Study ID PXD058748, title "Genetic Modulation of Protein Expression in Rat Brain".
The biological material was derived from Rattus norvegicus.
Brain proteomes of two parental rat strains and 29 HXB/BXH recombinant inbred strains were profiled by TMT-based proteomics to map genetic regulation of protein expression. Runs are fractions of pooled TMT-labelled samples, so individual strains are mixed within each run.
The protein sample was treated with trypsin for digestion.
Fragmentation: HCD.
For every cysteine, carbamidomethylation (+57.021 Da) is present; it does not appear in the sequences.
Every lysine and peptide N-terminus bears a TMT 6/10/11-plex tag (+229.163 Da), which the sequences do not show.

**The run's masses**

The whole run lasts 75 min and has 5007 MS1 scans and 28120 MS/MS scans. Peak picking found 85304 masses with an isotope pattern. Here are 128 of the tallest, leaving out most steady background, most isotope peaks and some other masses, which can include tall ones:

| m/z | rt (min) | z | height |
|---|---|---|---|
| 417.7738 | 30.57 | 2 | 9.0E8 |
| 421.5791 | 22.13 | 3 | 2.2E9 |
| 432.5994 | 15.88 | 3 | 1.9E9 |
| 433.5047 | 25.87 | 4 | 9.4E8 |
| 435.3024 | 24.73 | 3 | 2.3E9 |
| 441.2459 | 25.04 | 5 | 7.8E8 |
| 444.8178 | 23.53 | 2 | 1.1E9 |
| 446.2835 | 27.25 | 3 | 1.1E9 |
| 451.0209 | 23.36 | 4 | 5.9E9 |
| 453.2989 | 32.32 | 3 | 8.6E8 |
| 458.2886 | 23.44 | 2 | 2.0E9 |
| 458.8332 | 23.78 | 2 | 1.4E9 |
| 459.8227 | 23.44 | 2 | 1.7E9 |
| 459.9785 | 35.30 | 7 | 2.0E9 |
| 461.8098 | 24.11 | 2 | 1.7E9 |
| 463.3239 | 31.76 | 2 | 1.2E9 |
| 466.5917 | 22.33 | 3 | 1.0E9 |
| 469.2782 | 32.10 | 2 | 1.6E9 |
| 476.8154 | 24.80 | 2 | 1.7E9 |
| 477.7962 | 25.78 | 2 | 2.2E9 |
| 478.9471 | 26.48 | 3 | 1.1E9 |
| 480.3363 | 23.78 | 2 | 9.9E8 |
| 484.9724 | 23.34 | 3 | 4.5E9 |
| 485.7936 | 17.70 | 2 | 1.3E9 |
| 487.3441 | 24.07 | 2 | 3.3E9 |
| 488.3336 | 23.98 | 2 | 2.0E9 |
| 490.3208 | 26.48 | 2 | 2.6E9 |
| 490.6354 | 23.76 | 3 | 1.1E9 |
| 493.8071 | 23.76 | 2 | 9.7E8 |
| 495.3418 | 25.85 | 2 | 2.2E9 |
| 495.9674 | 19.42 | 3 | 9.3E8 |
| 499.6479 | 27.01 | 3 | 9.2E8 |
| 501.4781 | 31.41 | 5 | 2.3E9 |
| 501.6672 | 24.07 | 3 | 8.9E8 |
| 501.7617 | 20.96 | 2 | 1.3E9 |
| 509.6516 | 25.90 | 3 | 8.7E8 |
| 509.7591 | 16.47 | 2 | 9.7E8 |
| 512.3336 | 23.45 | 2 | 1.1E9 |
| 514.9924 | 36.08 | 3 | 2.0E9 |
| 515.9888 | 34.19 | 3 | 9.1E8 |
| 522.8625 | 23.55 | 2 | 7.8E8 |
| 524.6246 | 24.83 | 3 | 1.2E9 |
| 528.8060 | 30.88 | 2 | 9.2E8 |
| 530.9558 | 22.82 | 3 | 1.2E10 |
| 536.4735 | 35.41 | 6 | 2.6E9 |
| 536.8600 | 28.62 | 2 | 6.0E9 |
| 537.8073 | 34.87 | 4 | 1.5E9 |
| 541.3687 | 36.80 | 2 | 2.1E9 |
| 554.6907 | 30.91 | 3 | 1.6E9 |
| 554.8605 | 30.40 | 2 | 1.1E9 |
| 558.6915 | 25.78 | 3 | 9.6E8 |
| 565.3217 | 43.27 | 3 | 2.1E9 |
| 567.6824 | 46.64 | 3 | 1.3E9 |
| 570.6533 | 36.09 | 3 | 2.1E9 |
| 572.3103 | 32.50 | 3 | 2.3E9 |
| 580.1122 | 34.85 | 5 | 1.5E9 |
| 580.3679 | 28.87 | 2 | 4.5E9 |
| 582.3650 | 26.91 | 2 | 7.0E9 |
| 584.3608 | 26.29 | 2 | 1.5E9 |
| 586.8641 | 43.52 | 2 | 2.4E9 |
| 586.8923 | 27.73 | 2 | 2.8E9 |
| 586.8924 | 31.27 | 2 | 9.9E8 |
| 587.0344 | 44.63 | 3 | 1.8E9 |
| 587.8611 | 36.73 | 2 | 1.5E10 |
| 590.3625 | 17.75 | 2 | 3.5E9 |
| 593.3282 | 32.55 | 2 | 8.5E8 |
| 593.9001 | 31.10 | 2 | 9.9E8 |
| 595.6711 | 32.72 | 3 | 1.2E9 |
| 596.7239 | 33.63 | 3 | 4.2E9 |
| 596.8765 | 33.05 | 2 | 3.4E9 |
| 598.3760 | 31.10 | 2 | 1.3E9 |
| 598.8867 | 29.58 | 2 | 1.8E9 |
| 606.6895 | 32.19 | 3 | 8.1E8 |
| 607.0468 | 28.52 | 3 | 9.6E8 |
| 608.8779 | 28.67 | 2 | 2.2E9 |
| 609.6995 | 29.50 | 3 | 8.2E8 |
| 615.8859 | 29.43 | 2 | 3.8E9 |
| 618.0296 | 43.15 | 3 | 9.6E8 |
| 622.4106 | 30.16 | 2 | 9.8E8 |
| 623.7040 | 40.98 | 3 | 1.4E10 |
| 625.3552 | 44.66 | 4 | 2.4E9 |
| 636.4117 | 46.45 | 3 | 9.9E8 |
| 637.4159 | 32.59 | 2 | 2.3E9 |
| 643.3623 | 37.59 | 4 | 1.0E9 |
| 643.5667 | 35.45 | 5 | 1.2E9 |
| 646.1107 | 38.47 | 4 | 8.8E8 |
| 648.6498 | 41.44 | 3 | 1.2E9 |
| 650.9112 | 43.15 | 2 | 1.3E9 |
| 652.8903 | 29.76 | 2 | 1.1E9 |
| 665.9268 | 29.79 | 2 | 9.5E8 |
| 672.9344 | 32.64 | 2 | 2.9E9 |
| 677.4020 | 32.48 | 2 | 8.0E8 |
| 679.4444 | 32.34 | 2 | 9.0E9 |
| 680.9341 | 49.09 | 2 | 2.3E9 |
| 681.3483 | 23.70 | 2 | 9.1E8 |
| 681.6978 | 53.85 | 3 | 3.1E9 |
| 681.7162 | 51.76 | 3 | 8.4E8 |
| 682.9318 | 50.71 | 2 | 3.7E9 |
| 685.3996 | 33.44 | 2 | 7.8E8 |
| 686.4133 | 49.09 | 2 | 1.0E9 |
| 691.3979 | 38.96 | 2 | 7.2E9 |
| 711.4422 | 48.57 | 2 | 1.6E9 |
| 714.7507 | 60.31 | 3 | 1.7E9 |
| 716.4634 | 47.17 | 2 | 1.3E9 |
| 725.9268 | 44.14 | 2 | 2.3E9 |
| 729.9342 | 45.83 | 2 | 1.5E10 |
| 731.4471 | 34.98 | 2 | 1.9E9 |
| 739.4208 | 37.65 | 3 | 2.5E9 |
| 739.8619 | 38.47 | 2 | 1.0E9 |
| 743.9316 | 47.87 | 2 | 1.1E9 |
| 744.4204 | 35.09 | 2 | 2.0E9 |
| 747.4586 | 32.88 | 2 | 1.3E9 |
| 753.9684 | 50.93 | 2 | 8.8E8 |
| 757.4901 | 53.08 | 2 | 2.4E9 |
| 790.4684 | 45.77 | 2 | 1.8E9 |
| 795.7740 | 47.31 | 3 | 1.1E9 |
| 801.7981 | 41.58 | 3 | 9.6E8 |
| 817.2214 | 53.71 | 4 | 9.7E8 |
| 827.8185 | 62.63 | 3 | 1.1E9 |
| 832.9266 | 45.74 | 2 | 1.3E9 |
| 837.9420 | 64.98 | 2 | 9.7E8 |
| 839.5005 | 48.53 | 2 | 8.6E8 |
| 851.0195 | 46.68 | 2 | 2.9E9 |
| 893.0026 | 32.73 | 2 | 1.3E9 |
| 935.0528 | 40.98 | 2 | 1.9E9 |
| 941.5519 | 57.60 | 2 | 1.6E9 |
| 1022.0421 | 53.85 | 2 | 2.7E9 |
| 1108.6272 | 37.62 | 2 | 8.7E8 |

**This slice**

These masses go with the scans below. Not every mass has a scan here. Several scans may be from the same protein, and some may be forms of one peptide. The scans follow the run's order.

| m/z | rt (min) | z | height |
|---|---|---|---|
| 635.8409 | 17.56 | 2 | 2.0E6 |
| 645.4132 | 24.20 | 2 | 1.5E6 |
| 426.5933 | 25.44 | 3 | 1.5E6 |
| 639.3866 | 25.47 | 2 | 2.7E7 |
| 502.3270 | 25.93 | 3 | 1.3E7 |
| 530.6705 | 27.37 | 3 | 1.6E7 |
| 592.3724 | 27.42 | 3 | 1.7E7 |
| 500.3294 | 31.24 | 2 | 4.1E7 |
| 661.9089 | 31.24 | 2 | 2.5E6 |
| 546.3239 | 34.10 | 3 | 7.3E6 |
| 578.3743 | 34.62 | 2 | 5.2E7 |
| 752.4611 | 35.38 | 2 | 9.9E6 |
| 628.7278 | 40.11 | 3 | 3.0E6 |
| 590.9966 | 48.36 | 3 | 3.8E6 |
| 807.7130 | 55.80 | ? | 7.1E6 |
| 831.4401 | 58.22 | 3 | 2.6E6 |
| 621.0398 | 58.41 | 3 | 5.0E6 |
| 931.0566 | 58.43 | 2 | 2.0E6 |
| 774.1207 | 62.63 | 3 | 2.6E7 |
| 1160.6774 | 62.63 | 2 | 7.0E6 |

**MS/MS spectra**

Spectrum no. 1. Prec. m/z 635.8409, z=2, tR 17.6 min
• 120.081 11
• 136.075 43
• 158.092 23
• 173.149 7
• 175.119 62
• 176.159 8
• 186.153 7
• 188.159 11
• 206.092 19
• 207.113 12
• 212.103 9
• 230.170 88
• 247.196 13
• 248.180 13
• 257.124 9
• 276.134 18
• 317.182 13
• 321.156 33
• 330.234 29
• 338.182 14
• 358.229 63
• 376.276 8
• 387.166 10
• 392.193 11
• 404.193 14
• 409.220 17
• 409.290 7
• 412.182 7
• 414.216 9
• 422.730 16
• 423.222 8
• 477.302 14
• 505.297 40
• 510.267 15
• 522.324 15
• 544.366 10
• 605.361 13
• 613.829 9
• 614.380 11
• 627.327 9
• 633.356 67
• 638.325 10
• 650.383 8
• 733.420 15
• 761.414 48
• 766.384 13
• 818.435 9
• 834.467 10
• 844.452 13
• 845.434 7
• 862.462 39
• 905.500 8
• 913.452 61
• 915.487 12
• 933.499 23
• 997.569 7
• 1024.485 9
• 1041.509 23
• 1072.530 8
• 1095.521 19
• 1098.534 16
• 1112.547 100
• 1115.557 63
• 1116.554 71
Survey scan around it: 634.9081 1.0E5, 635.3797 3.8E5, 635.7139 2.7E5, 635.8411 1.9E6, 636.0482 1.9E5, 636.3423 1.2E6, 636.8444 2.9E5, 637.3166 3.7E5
Peptide call: QFQQTAYR
Confidence in the match: 0.99
From: Ras-specific guanine nucleotide-releasing factor 2 (Rasgrf2, Q99JE4)
Ion assignments: 175.119 (y1); 338.182 (y2); 409.220 (y3); 510.267 (y4); 638.325 (y5); 766.384 (y6); 913.452 (y7); 358.229 (b1); 505.297 (b2); 633.356 (b3); 761.414 (b4); 862.462 (b5); 933.499 (b6); 158.092 (y1-NH3); 321.156 (y2-NH3); 392.193 (y3-NH3); 844.452 (b5-H2O); 845.434 (b5-NH3); 915.487 (b6-H2O); 330.234 (a1); 477.302 (a2); 605.361 (a3); 733.420 (a4); 834.467 (a5); 905.500 (a6); 627.327 (parent-NH3(2+)); 257.124 (internal QQ); 276.134 (internal FQ); 404.193 (internal FQQ); 120.081 (imm. F); 136.075 (imm. Y); 230.170 (tag ion)

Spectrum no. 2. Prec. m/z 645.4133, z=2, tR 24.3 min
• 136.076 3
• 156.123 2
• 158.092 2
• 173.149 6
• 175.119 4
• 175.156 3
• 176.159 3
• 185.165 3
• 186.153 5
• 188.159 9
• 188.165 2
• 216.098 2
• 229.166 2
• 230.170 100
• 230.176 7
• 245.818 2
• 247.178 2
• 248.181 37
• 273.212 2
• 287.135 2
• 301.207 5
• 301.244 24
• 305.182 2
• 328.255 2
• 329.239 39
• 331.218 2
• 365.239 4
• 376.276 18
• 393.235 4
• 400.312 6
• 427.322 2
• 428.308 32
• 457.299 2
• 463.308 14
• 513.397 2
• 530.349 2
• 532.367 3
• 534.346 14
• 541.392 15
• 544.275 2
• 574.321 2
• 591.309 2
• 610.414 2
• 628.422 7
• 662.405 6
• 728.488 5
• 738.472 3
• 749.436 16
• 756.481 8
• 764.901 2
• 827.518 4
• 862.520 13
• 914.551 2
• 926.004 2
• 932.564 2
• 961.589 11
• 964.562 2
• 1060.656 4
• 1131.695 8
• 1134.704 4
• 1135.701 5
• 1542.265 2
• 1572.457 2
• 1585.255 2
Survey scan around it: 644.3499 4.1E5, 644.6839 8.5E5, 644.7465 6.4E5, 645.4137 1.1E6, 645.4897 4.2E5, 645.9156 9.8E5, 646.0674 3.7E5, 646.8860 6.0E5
Peptide call: VVLSQASK
Confidence in the match: 0.99
From: Protein transport protein Sec31A (Sec31a, Q9Z2Q1)
Ion assignments: 376.276 (y1); 463.308 (y2); 534.346 (y3); 662.405 (y4); 749.436 (y5); 862.520 (y6); 961.589 (y7); 329.239 (b1); 428.308 (b2); 541.392 (b3); 628.422 (b4); 756.481 (b5); 827.518 (b6); 914.551 (b7); 610.414 (b4-H2O); 738.472 (b5-H2O); 301.244 (a1); 400.312 (a2); 513.397 (a3); 728.488 (a5); 216.098 (internal SQ); 287.135 (internal SQA); 230.170 (tag ion)

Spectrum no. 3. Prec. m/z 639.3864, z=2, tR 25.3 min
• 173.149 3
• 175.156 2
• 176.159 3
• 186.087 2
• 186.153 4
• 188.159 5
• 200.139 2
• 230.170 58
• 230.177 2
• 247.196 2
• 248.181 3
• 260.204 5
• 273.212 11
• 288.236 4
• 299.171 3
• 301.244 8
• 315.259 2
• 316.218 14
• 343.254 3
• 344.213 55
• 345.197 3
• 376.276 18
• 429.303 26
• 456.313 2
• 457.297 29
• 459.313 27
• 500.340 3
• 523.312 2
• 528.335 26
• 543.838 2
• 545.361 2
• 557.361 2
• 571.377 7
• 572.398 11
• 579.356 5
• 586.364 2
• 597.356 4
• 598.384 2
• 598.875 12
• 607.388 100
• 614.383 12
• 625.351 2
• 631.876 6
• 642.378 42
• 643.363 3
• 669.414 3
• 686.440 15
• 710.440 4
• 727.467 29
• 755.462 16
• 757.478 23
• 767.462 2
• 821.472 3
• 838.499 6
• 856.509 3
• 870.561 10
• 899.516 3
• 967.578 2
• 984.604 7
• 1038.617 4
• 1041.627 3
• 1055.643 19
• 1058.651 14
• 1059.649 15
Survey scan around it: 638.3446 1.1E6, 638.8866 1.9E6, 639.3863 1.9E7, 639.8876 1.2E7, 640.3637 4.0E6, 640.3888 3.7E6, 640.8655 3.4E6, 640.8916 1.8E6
Peptide call: NIANIM(ox)K
Confidence in the match: 0.99
From: Similar to prion protein interacting protein 1, isoform CRA_b (LOC313535, A6JZE0)
Ion assignments: 376.276 (y1); 523.312 (y2); 821.472 (y5); 344.213 (b1); 457.297 (b2); 528.335 (b3); 642.378 (b4); 755.462 (b5); 459.313 (y2-CH4SO); 572.398 (y3-CH4SO); 686.440 (y4-CH4SO); 757.478 (y5-CH4SO); 870.561 (y6-CH4SO); 625.351 (b4-NH3); 838.499 (b6-CH4SO); 316.218 (a1); 429.303 (a2); 500.340 (a3); 614.383 (a4); 727.467 (a5); 607.388 (parent-CH4SO(2+)); 299.171 (internal IAN); 230.170 (tag ion)

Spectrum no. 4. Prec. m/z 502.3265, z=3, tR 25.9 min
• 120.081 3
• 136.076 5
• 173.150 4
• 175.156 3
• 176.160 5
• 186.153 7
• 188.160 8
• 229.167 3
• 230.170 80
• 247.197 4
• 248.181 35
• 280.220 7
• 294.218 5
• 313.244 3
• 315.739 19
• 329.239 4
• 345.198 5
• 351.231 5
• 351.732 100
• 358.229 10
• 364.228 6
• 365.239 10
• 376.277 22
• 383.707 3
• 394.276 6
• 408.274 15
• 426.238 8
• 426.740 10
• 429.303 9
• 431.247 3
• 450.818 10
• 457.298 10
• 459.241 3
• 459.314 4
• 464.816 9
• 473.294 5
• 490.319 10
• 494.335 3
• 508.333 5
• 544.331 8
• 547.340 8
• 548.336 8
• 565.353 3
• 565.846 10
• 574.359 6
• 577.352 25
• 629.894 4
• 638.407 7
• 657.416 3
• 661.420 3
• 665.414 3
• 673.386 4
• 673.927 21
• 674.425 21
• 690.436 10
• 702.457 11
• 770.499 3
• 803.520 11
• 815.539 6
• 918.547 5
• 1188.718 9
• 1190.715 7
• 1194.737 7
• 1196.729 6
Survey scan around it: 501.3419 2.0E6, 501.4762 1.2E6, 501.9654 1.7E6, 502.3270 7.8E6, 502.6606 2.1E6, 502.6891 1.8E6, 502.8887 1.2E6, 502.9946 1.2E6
Peptide call: KDLLSNK
Confidence in the match: 0.99
From: SH3 domain-containing kinase-binding protein 1 (Sh3kbp1, Q925Q9)
Ion assignments: 376.277 (y1); 490.319 (y2); 577.352 (y3); 690.436 (y4); 803.520 (y5); 918.547 (y6); 294.218 (b1(2+)); 702.457 (b2); 351.732 (b2(2+)); 815.539 (b3); 408.274 (b3(2+)); 464.816 (b4(2+)); 508.333 (b5(2+)); 565.353 (b6(2+)); 473.294 (y2-NH3); 230.170 (tag ion)

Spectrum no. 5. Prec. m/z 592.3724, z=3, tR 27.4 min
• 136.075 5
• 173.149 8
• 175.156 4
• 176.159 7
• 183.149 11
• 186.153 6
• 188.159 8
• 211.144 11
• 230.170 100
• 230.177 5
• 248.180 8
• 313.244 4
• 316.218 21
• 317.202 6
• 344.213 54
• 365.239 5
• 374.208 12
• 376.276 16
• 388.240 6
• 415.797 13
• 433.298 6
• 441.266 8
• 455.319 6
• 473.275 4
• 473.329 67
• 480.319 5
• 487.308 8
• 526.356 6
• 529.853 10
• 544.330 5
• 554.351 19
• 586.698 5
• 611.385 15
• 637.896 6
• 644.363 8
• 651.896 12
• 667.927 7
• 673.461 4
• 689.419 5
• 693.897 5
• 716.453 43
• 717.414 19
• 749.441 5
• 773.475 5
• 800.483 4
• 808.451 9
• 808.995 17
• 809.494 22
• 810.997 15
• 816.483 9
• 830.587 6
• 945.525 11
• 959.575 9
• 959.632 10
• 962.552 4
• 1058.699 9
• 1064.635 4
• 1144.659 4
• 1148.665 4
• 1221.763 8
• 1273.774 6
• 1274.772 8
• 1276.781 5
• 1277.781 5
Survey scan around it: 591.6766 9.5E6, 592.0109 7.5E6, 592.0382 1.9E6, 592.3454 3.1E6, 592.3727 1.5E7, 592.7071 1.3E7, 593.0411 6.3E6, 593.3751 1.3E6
Peptide call: NPLYVEKPK
Confidence in the match: 0.99
From: Myotubularin-related protein 12 (Mtmr12, Q5FVM6)
Ion assignments: 376.276 (y1); 473.329 (y2); 830.587 (y3); 415.797 (y3(2+)); 959.632 (y4); 480.319 (y4(2+)); 1058.699 (y5); 529.853 (y5(2+)); 1221.763 (y6); 611.385 (y6(2+)); 667.927 (y7(2+)); 716.453 (y8(2+)); 344.213 (b1); 441.266 (b2); 554.351 (b3); 717.414 (b4); 816.483 (b5); 945.525 (b6); 651.896 (b7(2+)); 455.319 (y2-H2O); 316.218 (a1); 526.356 (a3); 689.419 (a4); 586.698 (parent-NH3(3+)); 183.149 (internal PL-CO); 211.144 (internal PL); 374.208 (internal PLY); 473.275 (internal PLYV); 487.308 (internal EK); 749.441 (internal YVEK); 959.575 (internal PLYVEK); 136.075 (imm. Y); 230.170 (tag ion)

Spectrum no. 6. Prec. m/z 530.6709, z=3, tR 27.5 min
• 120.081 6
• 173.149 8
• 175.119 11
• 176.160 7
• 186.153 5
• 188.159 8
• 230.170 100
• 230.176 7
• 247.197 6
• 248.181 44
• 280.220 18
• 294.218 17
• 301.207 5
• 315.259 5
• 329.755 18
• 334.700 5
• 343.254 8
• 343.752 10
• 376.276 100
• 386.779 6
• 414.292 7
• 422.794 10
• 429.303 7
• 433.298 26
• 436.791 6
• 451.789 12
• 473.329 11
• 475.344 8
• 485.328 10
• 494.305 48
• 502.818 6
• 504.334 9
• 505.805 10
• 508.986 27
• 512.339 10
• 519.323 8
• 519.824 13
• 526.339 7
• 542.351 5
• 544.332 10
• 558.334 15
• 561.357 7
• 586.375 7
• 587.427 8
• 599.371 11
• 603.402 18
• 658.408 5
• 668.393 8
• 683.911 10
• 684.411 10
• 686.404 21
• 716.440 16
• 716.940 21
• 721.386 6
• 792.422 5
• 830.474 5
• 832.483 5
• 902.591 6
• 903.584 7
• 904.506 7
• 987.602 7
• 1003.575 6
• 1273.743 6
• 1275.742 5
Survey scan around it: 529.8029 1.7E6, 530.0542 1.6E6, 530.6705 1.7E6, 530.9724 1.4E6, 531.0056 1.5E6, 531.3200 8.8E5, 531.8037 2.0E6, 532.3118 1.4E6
Peptide call: KVWDQVK
Confidence in the match: 0.99
From: SWI/SNF-related matrix-associated actin-dependent regulator of chromatin subfamily E member 1 (Smarce1, Q56A18)
Ion assignments: 376.276 (y1); 475.344 (y2); 603.402 (y3); 904.506 (y5); 1003.575 (y6); 587.427 (b1); 294.218 (b1(2+)); 343.752 (b2(2+)); 436.791 (b3(2+)); 987.602 (b4); 494.305 (b4(2+)); 558.334 (b5(2+)); 586.375 (y3-NH3); 230.170 (tag ion)

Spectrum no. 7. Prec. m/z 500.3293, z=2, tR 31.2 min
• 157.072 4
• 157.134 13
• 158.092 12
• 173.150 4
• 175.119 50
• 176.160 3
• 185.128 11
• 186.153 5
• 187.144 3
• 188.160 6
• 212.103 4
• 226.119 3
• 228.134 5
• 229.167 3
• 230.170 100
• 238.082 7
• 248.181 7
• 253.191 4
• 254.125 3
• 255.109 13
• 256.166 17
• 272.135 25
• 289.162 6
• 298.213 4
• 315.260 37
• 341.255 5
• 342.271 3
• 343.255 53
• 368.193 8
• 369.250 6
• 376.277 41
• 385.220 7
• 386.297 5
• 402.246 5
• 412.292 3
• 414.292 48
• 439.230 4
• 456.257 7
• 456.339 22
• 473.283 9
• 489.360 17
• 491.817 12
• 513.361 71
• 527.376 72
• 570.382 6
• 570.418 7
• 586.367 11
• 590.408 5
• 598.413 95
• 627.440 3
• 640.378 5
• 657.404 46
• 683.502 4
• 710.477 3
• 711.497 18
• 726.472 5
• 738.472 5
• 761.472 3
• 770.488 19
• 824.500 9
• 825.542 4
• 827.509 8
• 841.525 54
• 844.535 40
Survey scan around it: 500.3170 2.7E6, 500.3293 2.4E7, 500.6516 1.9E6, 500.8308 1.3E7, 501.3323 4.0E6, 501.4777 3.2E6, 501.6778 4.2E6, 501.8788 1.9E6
Peptide call: IALALNR
Confidence in the match: 0.99
From: Protein transport protein Sec31A (Sec31a, Q9Z2Q1)
Ion assignments: 175.119 (y1); 289.162 (y2); 402.246 (y3); 473.283 (y4); 586.367 (y5); 657.404 (y6); 343.255 (b1); 414.292 (b2); 527.376 (b3); 598.413 (b4); 711.497 (b5); 825.542 (b6); 158.092 (y1-NH3); 272.135 (y2-NH3); 385.220 (y3-NH3); 456.257 (y4-NH3); 640.378 (y6-NH3); 315.260 (a1); 386.297 (a2); 570.418 (a4); 683.502 (a5); 491.817 (parent-NH3(2+)); 157.134 (internal AL-CO); 185.128 (internal AL); 228.134 (internal LN); 256.166 (internal ALA); 298.213 (internal LAL); 369.250 (internal ALAL); 230.170 (tag ion)

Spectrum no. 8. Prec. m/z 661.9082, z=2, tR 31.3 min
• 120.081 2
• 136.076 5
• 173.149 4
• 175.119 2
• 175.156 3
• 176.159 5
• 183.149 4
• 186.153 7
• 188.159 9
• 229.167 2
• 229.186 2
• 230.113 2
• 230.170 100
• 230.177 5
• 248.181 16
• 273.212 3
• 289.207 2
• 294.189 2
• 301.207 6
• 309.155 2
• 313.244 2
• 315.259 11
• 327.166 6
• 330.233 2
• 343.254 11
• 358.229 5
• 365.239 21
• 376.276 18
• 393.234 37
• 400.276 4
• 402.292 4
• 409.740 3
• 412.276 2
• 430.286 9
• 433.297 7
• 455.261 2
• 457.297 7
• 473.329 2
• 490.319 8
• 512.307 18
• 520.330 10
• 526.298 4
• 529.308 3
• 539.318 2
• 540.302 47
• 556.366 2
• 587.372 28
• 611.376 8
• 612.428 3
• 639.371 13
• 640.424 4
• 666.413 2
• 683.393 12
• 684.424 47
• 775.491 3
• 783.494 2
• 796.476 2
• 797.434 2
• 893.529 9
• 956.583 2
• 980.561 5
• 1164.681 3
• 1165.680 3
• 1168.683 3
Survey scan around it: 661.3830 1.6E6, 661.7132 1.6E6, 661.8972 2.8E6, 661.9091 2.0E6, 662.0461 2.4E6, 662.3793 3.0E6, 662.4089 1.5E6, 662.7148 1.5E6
Peptide call: LSPIYSGK
Confidence in the match: 0.99
From: von Willebrand factor (Vwf, F1M957)
Ion assignments: 376.276 (y1); 433.297 (y2); 520.330 (y3); 683.393 (y4); 796.476 (y5); 893.529 (y6); 980.561 (y7); 343.254 (b1); 430.286 (b2); 640.424 (b4); 412.276 (b2-H2O); 315.259 (a1); 402.292 (a2); 612.428 (a4); 136.076 (imm. Y); 230.170 (tag ion)

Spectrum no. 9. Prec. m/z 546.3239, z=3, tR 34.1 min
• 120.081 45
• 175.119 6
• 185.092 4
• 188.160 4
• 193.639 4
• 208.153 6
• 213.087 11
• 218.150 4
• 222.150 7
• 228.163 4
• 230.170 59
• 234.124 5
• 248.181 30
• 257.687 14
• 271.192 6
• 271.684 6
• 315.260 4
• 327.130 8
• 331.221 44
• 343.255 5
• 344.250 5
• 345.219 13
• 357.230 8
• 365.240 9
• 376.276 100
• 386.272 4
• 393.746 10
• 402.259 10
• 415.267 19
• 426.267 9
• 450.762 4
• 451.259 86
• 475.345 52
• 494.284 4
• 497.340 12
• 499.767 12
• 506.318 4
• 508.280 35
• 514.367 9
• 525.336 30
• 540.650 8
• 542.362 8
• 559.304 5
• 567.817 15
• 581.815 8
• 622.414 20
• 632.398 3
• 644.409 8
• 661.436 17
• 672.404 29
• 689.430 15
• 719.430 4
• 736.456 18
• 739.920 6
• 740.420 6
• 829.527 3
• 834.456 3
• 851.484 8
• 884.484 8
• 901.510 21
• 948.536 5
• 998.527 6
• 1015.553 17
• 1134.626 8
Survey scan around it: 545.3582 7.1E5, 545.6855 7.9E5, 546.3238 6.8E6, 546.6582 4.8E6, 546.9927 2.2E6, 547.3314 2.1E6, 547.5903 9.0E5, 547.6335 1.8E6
Peptide call: RGVFPDNFVK
Confidence in the match: 0.99
From: SH3 domain-containing kinase-binding protein 1 (Sh3kbp1, Q925Q9)
Ion assignments: 376.276 (y1); 475.345 (y2); 622.414 (y3); 736.456 (y4); 851.484 (y5); 948.536 (y6); 386.272 (b1); 193.639 (b1(2+)); 222.150 (b2(2+)); 542.362 (b3); 271.684 (b3(2+)); 689.430 (b4); 345.219 (b4(2+)); 393.746 (b5(2+)); 901.510 (b6); 451.259 (b6(2+)); 1015.553 (b7); 508.280 (b7(2+)); 581.815 (b8(2+)); 719.430 (y4-NH3); 834.456 (y5-NH3); 426.267 (b2-NH3); 525.336 (b3-NH3); 672.404 (b4-NH3); 884.484 (b6-NH3); 998.527 (b7-NH3); 499.767 (b7-NH3(2+)); 514.367 (a3); 661.436 (a4); 540.650 (parent-NH3(3+)); 185.092 (internal PD-CO); 213.087 (internal PD); 327.130 (internal PDN); 120.081 (imm. F); 230.170 (tag ion)

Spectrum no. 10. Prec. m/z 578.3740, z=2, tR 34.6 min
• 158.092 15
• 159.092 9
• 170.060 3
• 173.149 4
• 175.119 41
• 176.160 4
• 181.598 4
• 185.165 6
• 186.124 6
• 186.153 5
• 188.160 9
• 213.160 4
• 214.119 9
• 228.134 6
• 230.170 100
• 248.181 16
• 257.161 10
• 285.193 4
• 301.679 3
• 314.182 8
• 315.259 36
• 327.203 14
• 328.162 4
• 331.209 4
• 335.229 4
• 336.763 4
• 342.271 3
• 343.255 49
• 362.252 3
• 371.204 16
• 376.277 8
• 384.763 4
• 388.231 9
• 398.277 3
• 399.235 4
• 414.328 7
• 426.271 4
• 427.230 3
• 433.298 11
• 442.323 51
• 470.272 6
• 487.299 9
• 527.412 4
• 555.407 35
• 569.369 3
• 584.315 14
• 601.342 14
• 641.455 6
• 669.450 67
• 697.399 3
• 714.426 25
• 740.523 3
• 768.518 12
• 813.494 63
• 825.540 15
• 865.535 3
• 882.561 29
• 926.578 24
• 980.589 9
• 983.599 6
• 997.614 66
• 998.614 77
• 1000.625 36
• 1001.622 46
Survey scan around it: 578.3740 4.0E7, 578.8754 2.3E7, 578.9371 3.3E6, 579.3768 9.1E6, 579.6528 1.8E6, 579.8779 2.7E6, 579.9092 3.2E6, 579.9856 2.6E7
Peptide call: IVINVGGVR
Confidence in the match: 0.99
From: Voltage-gated potassium channel KCNC3 (Kcnc3, Q01956)
Ion assignments: 175.119 (y1); 331.209 (y3); 388.231 (y4); 487.299 (y5); 601.342 (y6); 714.426 (y7); 813.494 (y8); 343.255 (b1); 442.323 (b2); 555.407 (b3); 669.450 (b4); 768.518 (b5); 825.540 (b6); 882.561 (b7); 158.092 (y1-NH3); 257.161 (y2-NH3); 314.182 (y3-NH3); 371.204 (y4-NH3); 470.272 (y5-NH3); 584.315 (y6-NH3); 697.399 (y7-NH3); 865.535 (b7-NH3); 315.259 (a1); 414.328 (a2); 527.412 (a3); 641.455 (a4); 740.523 (a5); 569.369 (parent-H2O(2+)); 185.165 (internal VI-CO); 186.124 (internal NV-CO); 213.160 (internal VI); 214.119 (internal NV); 228.134 (internal IN); 327.203 (internal VIN); 328.162 (internal NVGG); 426.271 (internal VINV); 230.170 (tag ion)

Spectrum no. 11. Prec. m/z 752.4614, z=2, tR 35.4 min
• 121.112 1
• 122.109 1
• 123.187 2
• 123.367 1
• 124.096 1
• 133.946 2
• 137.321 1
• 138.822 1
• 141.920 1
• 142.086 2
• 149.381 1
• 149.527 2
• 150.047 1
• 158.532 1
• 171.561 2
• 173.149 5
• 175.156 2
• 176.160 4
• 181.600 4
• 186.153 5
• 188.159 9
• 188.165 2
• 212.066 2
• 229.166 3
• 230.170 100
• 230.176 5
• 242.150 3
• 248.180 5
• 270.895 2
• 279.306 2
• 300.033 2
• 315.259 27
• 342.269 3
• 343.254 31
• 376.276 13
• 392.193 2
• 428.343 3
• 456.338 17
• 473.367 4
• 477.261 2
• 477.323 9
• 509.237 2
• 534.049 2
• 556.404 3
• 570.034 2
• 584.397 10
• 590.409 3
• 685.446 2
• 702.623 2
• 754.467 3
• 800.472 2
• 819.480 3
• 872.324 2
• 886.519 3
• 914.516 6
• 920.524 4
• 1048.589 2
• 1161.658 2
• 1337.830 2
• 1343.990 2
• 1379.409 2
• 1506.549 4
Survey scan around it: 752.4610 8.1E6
Peptide call: ILGATIENSK
Confidence in the match: 0.60
From: Keratin, type I cytoskeletal 19 (Krt19, Q63279) (or a close relative), if the peptide is right
Ion assignments: 376.276 (y1); 819.480 (y5); 920.524 (y6); 1048.589 (y8); 1161.658 (y9); 343.254 (b1); 456.338 (b2); 584.397 (b4); 685.446 (b5); 315.259 (a1); 428.343 (a2); 556.404 (a4); 242.150 (internal LGA); 230.170 (tag ion)

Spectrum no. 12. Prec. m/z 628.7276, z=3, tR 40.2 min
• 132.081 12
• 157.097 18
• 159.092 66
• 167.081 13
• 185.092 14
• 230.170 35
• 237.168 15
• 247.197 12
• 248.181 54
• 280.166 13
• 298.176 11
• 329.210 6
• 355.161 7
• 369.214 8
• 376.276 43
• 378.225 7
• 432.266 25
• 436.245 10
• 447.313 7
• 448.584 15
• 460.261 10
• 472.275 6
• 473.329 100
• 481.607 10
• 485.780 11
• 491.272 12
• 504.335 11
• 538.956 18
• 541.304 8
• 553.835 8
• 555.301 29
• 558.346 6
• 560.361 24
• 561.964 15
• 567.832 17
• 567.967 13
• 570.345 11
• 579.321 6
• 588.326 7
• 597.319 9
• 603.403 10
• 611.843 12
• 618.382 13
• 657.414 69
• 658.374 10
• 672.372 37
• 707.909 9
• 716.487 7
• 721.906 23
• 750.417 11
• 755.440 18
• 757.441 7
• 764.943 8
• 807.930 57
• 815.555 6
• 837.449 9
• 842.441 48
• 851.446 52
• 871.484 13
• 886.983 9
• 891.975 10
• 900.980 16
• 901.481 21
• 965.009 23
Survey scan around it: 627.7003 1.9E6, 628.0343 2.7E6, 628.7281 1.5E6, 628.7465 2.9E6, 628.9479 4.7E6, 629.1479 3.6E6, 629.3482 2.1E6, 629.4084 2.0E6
Peptide call: ITNAQNVVVIVQK
Confidence in the match: 0.90
From: AP-4 complex subunit epsilon (Ap4e1, A0ABK0M9P9)
Ion assignments: 376.276 (y1); 504.335 (y2); 603.403 (y3); 716.487 (y4); 815.555 (y5); 558.346 (b3); 757.441 (b5); 871.484 (b6); 230.170 (tag ion)

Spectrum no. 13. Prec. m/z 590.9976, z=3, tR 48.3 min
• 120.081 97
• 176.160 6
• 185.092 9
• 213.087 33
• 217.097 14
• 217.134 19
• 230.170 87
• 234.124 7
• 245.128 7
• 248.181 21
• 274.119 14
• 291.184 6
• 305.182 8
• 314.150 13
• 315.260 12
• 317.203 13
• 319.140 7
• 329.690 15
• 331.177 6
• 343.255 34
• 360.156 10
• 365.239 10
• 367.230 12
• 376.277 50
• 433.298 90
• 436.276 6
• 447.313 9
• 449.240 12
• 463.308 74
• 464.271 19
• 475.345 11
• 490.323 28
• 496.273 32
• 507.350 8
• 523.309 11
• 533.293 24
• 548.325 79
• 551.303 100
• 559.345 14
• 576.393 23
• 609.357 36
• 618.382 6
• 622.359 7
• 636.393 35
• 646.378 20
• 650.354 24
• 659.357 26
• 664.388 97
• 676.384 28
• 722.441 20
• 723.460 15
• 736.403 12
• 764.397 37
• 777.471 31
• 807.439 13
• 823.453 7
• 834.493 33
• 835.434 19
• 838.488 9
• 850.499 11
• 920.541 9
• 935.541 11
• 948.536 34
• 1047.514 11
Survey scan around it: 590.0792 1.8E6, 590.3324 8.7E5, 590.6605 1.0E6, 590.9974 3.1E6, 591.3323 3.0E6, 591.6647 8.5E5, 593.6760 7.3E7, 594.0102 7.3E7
Peptide call: SFSILGNFQDGK
Confidence in the match: 0.99
From: von Willebrand factor (Vwf, F1M957)
Ion assignments: 376.277 (y1); 433.298 (y2); 548.325 (y3); 676.384 (y4); 823.453 (y5); 317.203 (b1); 464.271 (b2); 551.303 (b3); 664.388 (b4); 777.471 (b5); 834.493 (b6); 948.536 (b7); 659.357 (y4-NH3); 329.690 (y4-H2O(2+)); 533.293 (b3-H2O); 646.378 (b4-H2O); 436.276 (a2); 523.309 (a3); 636.393 (a4); 920.541 (a7); 319.140 (internal GNF); 120.081 (imm. F); 230.170 (tag ion)

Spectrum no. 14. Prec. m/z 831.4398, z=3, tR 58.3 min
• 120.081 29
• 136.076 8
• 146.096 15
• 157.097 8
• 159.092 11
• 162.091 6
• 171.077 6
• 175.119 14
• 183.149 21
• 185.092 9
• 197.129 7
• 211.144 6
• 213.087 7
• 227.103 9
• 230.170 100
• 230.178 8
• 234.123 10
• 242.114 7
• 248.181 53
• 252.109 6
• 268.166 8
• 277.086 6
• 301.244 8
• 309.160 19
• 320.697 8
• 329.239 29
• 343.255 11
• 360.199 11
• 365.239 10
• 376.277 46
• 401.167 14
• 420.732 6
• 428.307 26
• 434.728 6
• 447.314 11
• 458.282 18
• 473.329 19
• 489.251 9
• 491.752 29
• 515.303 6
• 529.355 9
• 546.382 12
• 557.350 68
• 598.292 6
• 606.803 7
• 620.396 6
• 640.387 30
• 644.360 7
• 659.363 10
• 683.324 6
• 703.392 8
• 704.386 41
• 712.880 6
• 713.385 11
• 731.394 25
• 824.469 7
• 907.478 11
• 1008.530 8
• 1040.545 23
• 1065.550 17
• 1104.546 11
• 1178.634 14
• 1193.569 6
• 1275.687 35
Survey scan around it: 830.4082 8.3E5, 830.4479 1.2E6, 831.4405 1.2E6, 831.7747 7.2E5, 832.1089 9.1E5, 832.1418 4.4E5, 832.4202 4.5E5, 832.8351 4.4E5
Peptide call: VVEM(ox)PSTDLPLGTTFWLGQR
Confidence in the match: 0.99
From: Protein kinase C-binding protein NELL2 (Nell2, Q62918)
Ion assignments: 175.119 (y1); 360.199 (y3); 659.363 (y5); 907.478 (y7); 1008.530 (y8); 1065.550 (y9); 1178.634 (y10); 1275.687 (y11); 329.239 (b1); 428.307 (b2); 557.350 (b3); 704.386 (b4); 1104.546 (b8); 640.387 (b4-CH4SO); 824.469 (b6-CH4SO); 1040.545 (b8-CH4SO); 301.244 (a1); 529.355 (a3); 268.166 (internal PLG); 401.167 (internal PSTD); 120.081 (imm. F); 159.092 (imm. W); 230.170 (tag ion)

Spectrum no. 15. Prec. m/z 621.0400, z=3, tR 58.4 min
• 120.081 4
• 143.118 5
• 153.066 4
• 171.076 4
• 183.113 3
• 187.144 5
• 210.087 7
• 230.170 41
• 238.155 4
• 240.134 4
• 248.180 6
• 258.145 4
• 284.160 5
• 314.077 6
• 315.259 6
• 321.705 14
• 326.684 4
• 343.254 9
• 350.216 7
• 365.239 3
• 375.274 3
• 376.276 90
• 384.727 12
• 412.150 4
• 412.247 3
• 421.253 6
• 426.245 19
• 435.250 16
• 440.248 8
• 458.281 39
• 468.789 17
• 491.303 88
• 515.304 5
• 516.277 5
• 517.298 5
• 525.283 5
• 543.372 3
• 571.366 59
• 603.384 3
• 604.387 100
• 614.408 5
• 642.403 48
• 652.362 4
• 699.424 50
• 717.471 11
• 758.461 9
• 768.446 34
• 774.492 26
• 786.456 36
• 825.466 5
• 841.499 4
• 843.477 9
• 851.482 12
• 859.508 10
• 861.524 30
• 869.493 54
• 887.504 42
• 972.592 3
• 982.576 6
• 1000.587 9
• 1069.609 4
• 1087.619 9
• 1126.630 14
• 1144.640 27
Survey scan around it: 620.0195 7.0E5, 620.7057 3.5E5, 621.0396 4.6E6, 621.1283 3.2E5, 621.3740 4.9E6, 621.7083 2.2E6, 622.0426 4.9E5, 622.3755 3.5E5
Peptide call: IDLAGSTLSGILDK
Confidence in the match: 0.99
From: SH3 domain-containing kinase-binding protein 1 (Sh3kbp1, Q925Q9)
Ion assignments: 376.276 (y1); 491.303 (y2); 604.387 (y3); 717.471 (y4); 774.492 (y5); 861.524 (y6); 343.254 (b1); 458.281 (b2); 571.366 (b3); 642.403 (b4); 699.424 (b5); 786.456 (b6); 887.504 (b7); 1000.587 (b8); 1087.619 (b9); 1144.640 (b10); 768.446 (b6-H2O); 869.493 (b7-H2O); 982.576 (b8-H2O); 1069.609 (b9-H2O); 1126.630 (b10-H2O); 315.259 (a1); 543.372 (a3); 614.408 (a4); 758.461 (a6); 859.508 (a7); 972.592 (a8); 240.134 (internal LSG-H2O); 258.145 (internal LSG); 230.170 (tag ion)

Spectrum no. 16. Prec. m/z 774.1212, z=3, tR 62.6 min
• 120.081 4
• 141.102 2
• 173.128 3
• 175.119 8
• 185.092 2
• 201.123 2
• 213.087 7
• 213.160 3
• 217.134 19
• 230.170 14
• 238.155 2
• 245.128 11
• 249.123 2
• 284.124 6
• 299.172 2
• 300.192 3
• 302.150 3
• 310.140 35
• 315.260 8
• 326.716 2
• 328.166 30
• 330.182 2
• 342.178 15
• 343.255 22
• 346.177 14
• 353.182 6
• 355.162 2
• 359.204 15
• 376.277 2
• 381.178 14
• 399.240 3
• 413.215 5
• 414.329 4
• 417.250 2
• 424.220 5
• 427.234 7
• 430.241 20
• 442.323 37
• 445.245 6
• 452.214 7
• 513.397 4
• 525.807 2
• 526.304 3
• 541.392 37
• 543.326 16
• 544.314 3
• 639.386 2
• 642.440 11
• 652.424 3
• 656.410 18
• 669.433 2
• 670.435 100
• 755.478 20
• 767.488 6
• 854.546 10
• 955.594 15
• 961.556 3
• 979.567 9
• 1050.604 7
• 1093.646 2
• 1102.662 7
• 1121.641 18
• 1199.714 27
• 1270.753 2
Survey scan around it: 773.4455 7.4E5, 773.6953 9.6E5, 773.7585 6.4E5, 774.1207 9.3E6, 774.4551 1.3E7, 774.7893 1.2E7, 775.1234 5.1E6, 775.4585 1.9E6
Peptide call: IVVEPPDAAPFTVVLLAPSR
Confidence in the match: 0.99
From: Ras-specific guanine nucleotide-releasing factor 2 (Rasgrf2, Q99JE4)
Ion assignments: 175.119 (y1); 359.204 (y3); 430.241 (y4); 543.326 (y5); 656.410 (y6); 755.478 (y7); 854.546 (y8); 955.594 (y9); 1102.662 (y10); 1199.714 (y11); 1270.753 (y12); 343.255 (b1); 442.323 (b2); 541.392 (b3); 670.435 (b4); 767.488 (b5); 979.567 (b7); 1050.604 (b8); 1121.641 (b9); 342.178 (y3-NH3); 413.215 (y4-NH3); 526.304 (y5-NH3); 639.386 (y6-NH3); 652.424 (b4-H2O); 961.556 (b7-H2O); 315.260 (a1); 414.329 (a2); 513.397 (a3); 642.440 (a4); 1093.646 (a9); 173.128 (internal TV-CO); 185.092 (internal PS); 201.123 (internal TV); 213.087 (internal PD); 213.160 (internal VL); 217.134 (internal PF-CO); 245.128 (internal PF); 249.123 (internal FT); 284.124 (internal PDA); 300.192 (internal TVV); 310.140 (internal PPD); 328.166 (internal PFT-H2O); 346.177 (internal PFT); 355.162 (internal PDAA); 381.178 (internal PPDA); 445.245 (internal PFTV); 452.214 (internal PPDAA); 544.314 (internal PFTVV); 120.081 (imm. F); 230.170 (tag ion)

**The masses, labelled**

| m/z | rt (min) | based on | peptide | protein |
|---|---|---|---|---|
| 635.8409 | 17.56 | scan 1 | QFQQTAYR | Rasgrf2 |
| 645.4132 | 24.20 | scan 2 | VVLSQASK | Sec31a |
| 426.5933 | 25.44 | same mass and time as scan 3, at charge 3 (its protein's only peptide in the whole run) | NIANIM(ox)K | Similar to prion protein interacting protein 1, isoform CRA_b (A6JZE0) (rests on one peptide) |
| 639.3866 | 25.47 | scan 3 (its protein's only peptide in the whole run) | NIANIM(ox)K | Similar to prion protein interacting protein 1, isoform CRA_b (A6JZE0) (rests on one peptide) |
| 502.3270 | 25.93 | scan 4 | KDLLSNK | Sh3kbp1 |
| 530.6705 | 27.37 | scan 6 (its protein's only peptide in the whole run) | KVWDQVK | Smarce1 (rests on one peptide) |
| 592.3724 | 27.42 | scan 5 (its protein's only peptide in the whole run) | NPLYVEKPK | Mtmr12 (rests on one peptide) |
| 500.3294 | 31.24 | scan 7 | IALALNR | Sec31a |
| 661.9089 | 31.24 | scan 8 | LSPIYSGK | Vwf |
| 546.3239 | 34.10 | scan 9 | RGVFPDNFVK | Sh3kbp1 |
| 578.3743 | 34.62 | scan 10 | IVINVGGVR | Kcnc3 |
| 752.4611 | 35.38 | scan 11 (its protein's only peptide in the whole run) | ILGATIENSK (uncertain) | Krt19 (or a close relative), if the peptide is right (rests on one peptide) |
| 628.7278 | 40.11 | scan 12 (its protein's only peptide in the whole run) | ITNAQNVVVIVQK | Ap4e1 (rests on one peptide) |
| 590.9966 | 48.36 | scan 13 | SFSILGNFQDGK | Vwf |
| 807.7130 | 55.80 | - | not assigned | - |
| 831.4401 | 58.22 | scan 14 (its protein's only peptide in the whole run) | VVEM(ox)PSTDLPLGTTFWLGQR | Nell2 (rests on one peptide) |
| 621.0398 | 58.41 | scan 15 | IDLAGSTLSGILDK | Sh3kbp1 |
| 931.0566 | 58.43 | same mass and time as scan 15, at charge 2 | IDLAGSTLSGILDK | Sh3kbp1 |
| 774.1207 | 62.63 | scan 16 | IVVEPPDAAPFTVVLLAPSR | Rasgrf2 |
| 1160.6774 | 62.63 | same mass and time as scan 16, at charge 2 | IVVEPPDAAPFTVVLLAPSR | Rasgrf2 |

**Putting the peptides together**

- Scans 1 and 16: 2 peptides of Ras-specific guanine nucleotide-releasing factor 2 (Rasgrf2, Q99JE4). These scans cover residues 554-573 and 1147-1154 of its 1190 residues.
- Scans 2 and 7: 2 peptides of Protein transport protein Sec31A (Sec31a, Q9Z2Q1). These scans cover residues 503-509 and 1239-1246 of its 1249 residues.
- Scans 4, 9 and 15: 3 peptides of SH3 domain-containing kinase-binding protein 1 (Sh3kbp1, Q925Q9). These scans cover residues 62-68, 359-368 and 483-496 of its 709 residues.
- Scans 8 and 13: 2 peptides of von Willebrand factor (Vwf, F1M957). These scans cover residues 69-80 and 512-519 of its 2812 residues.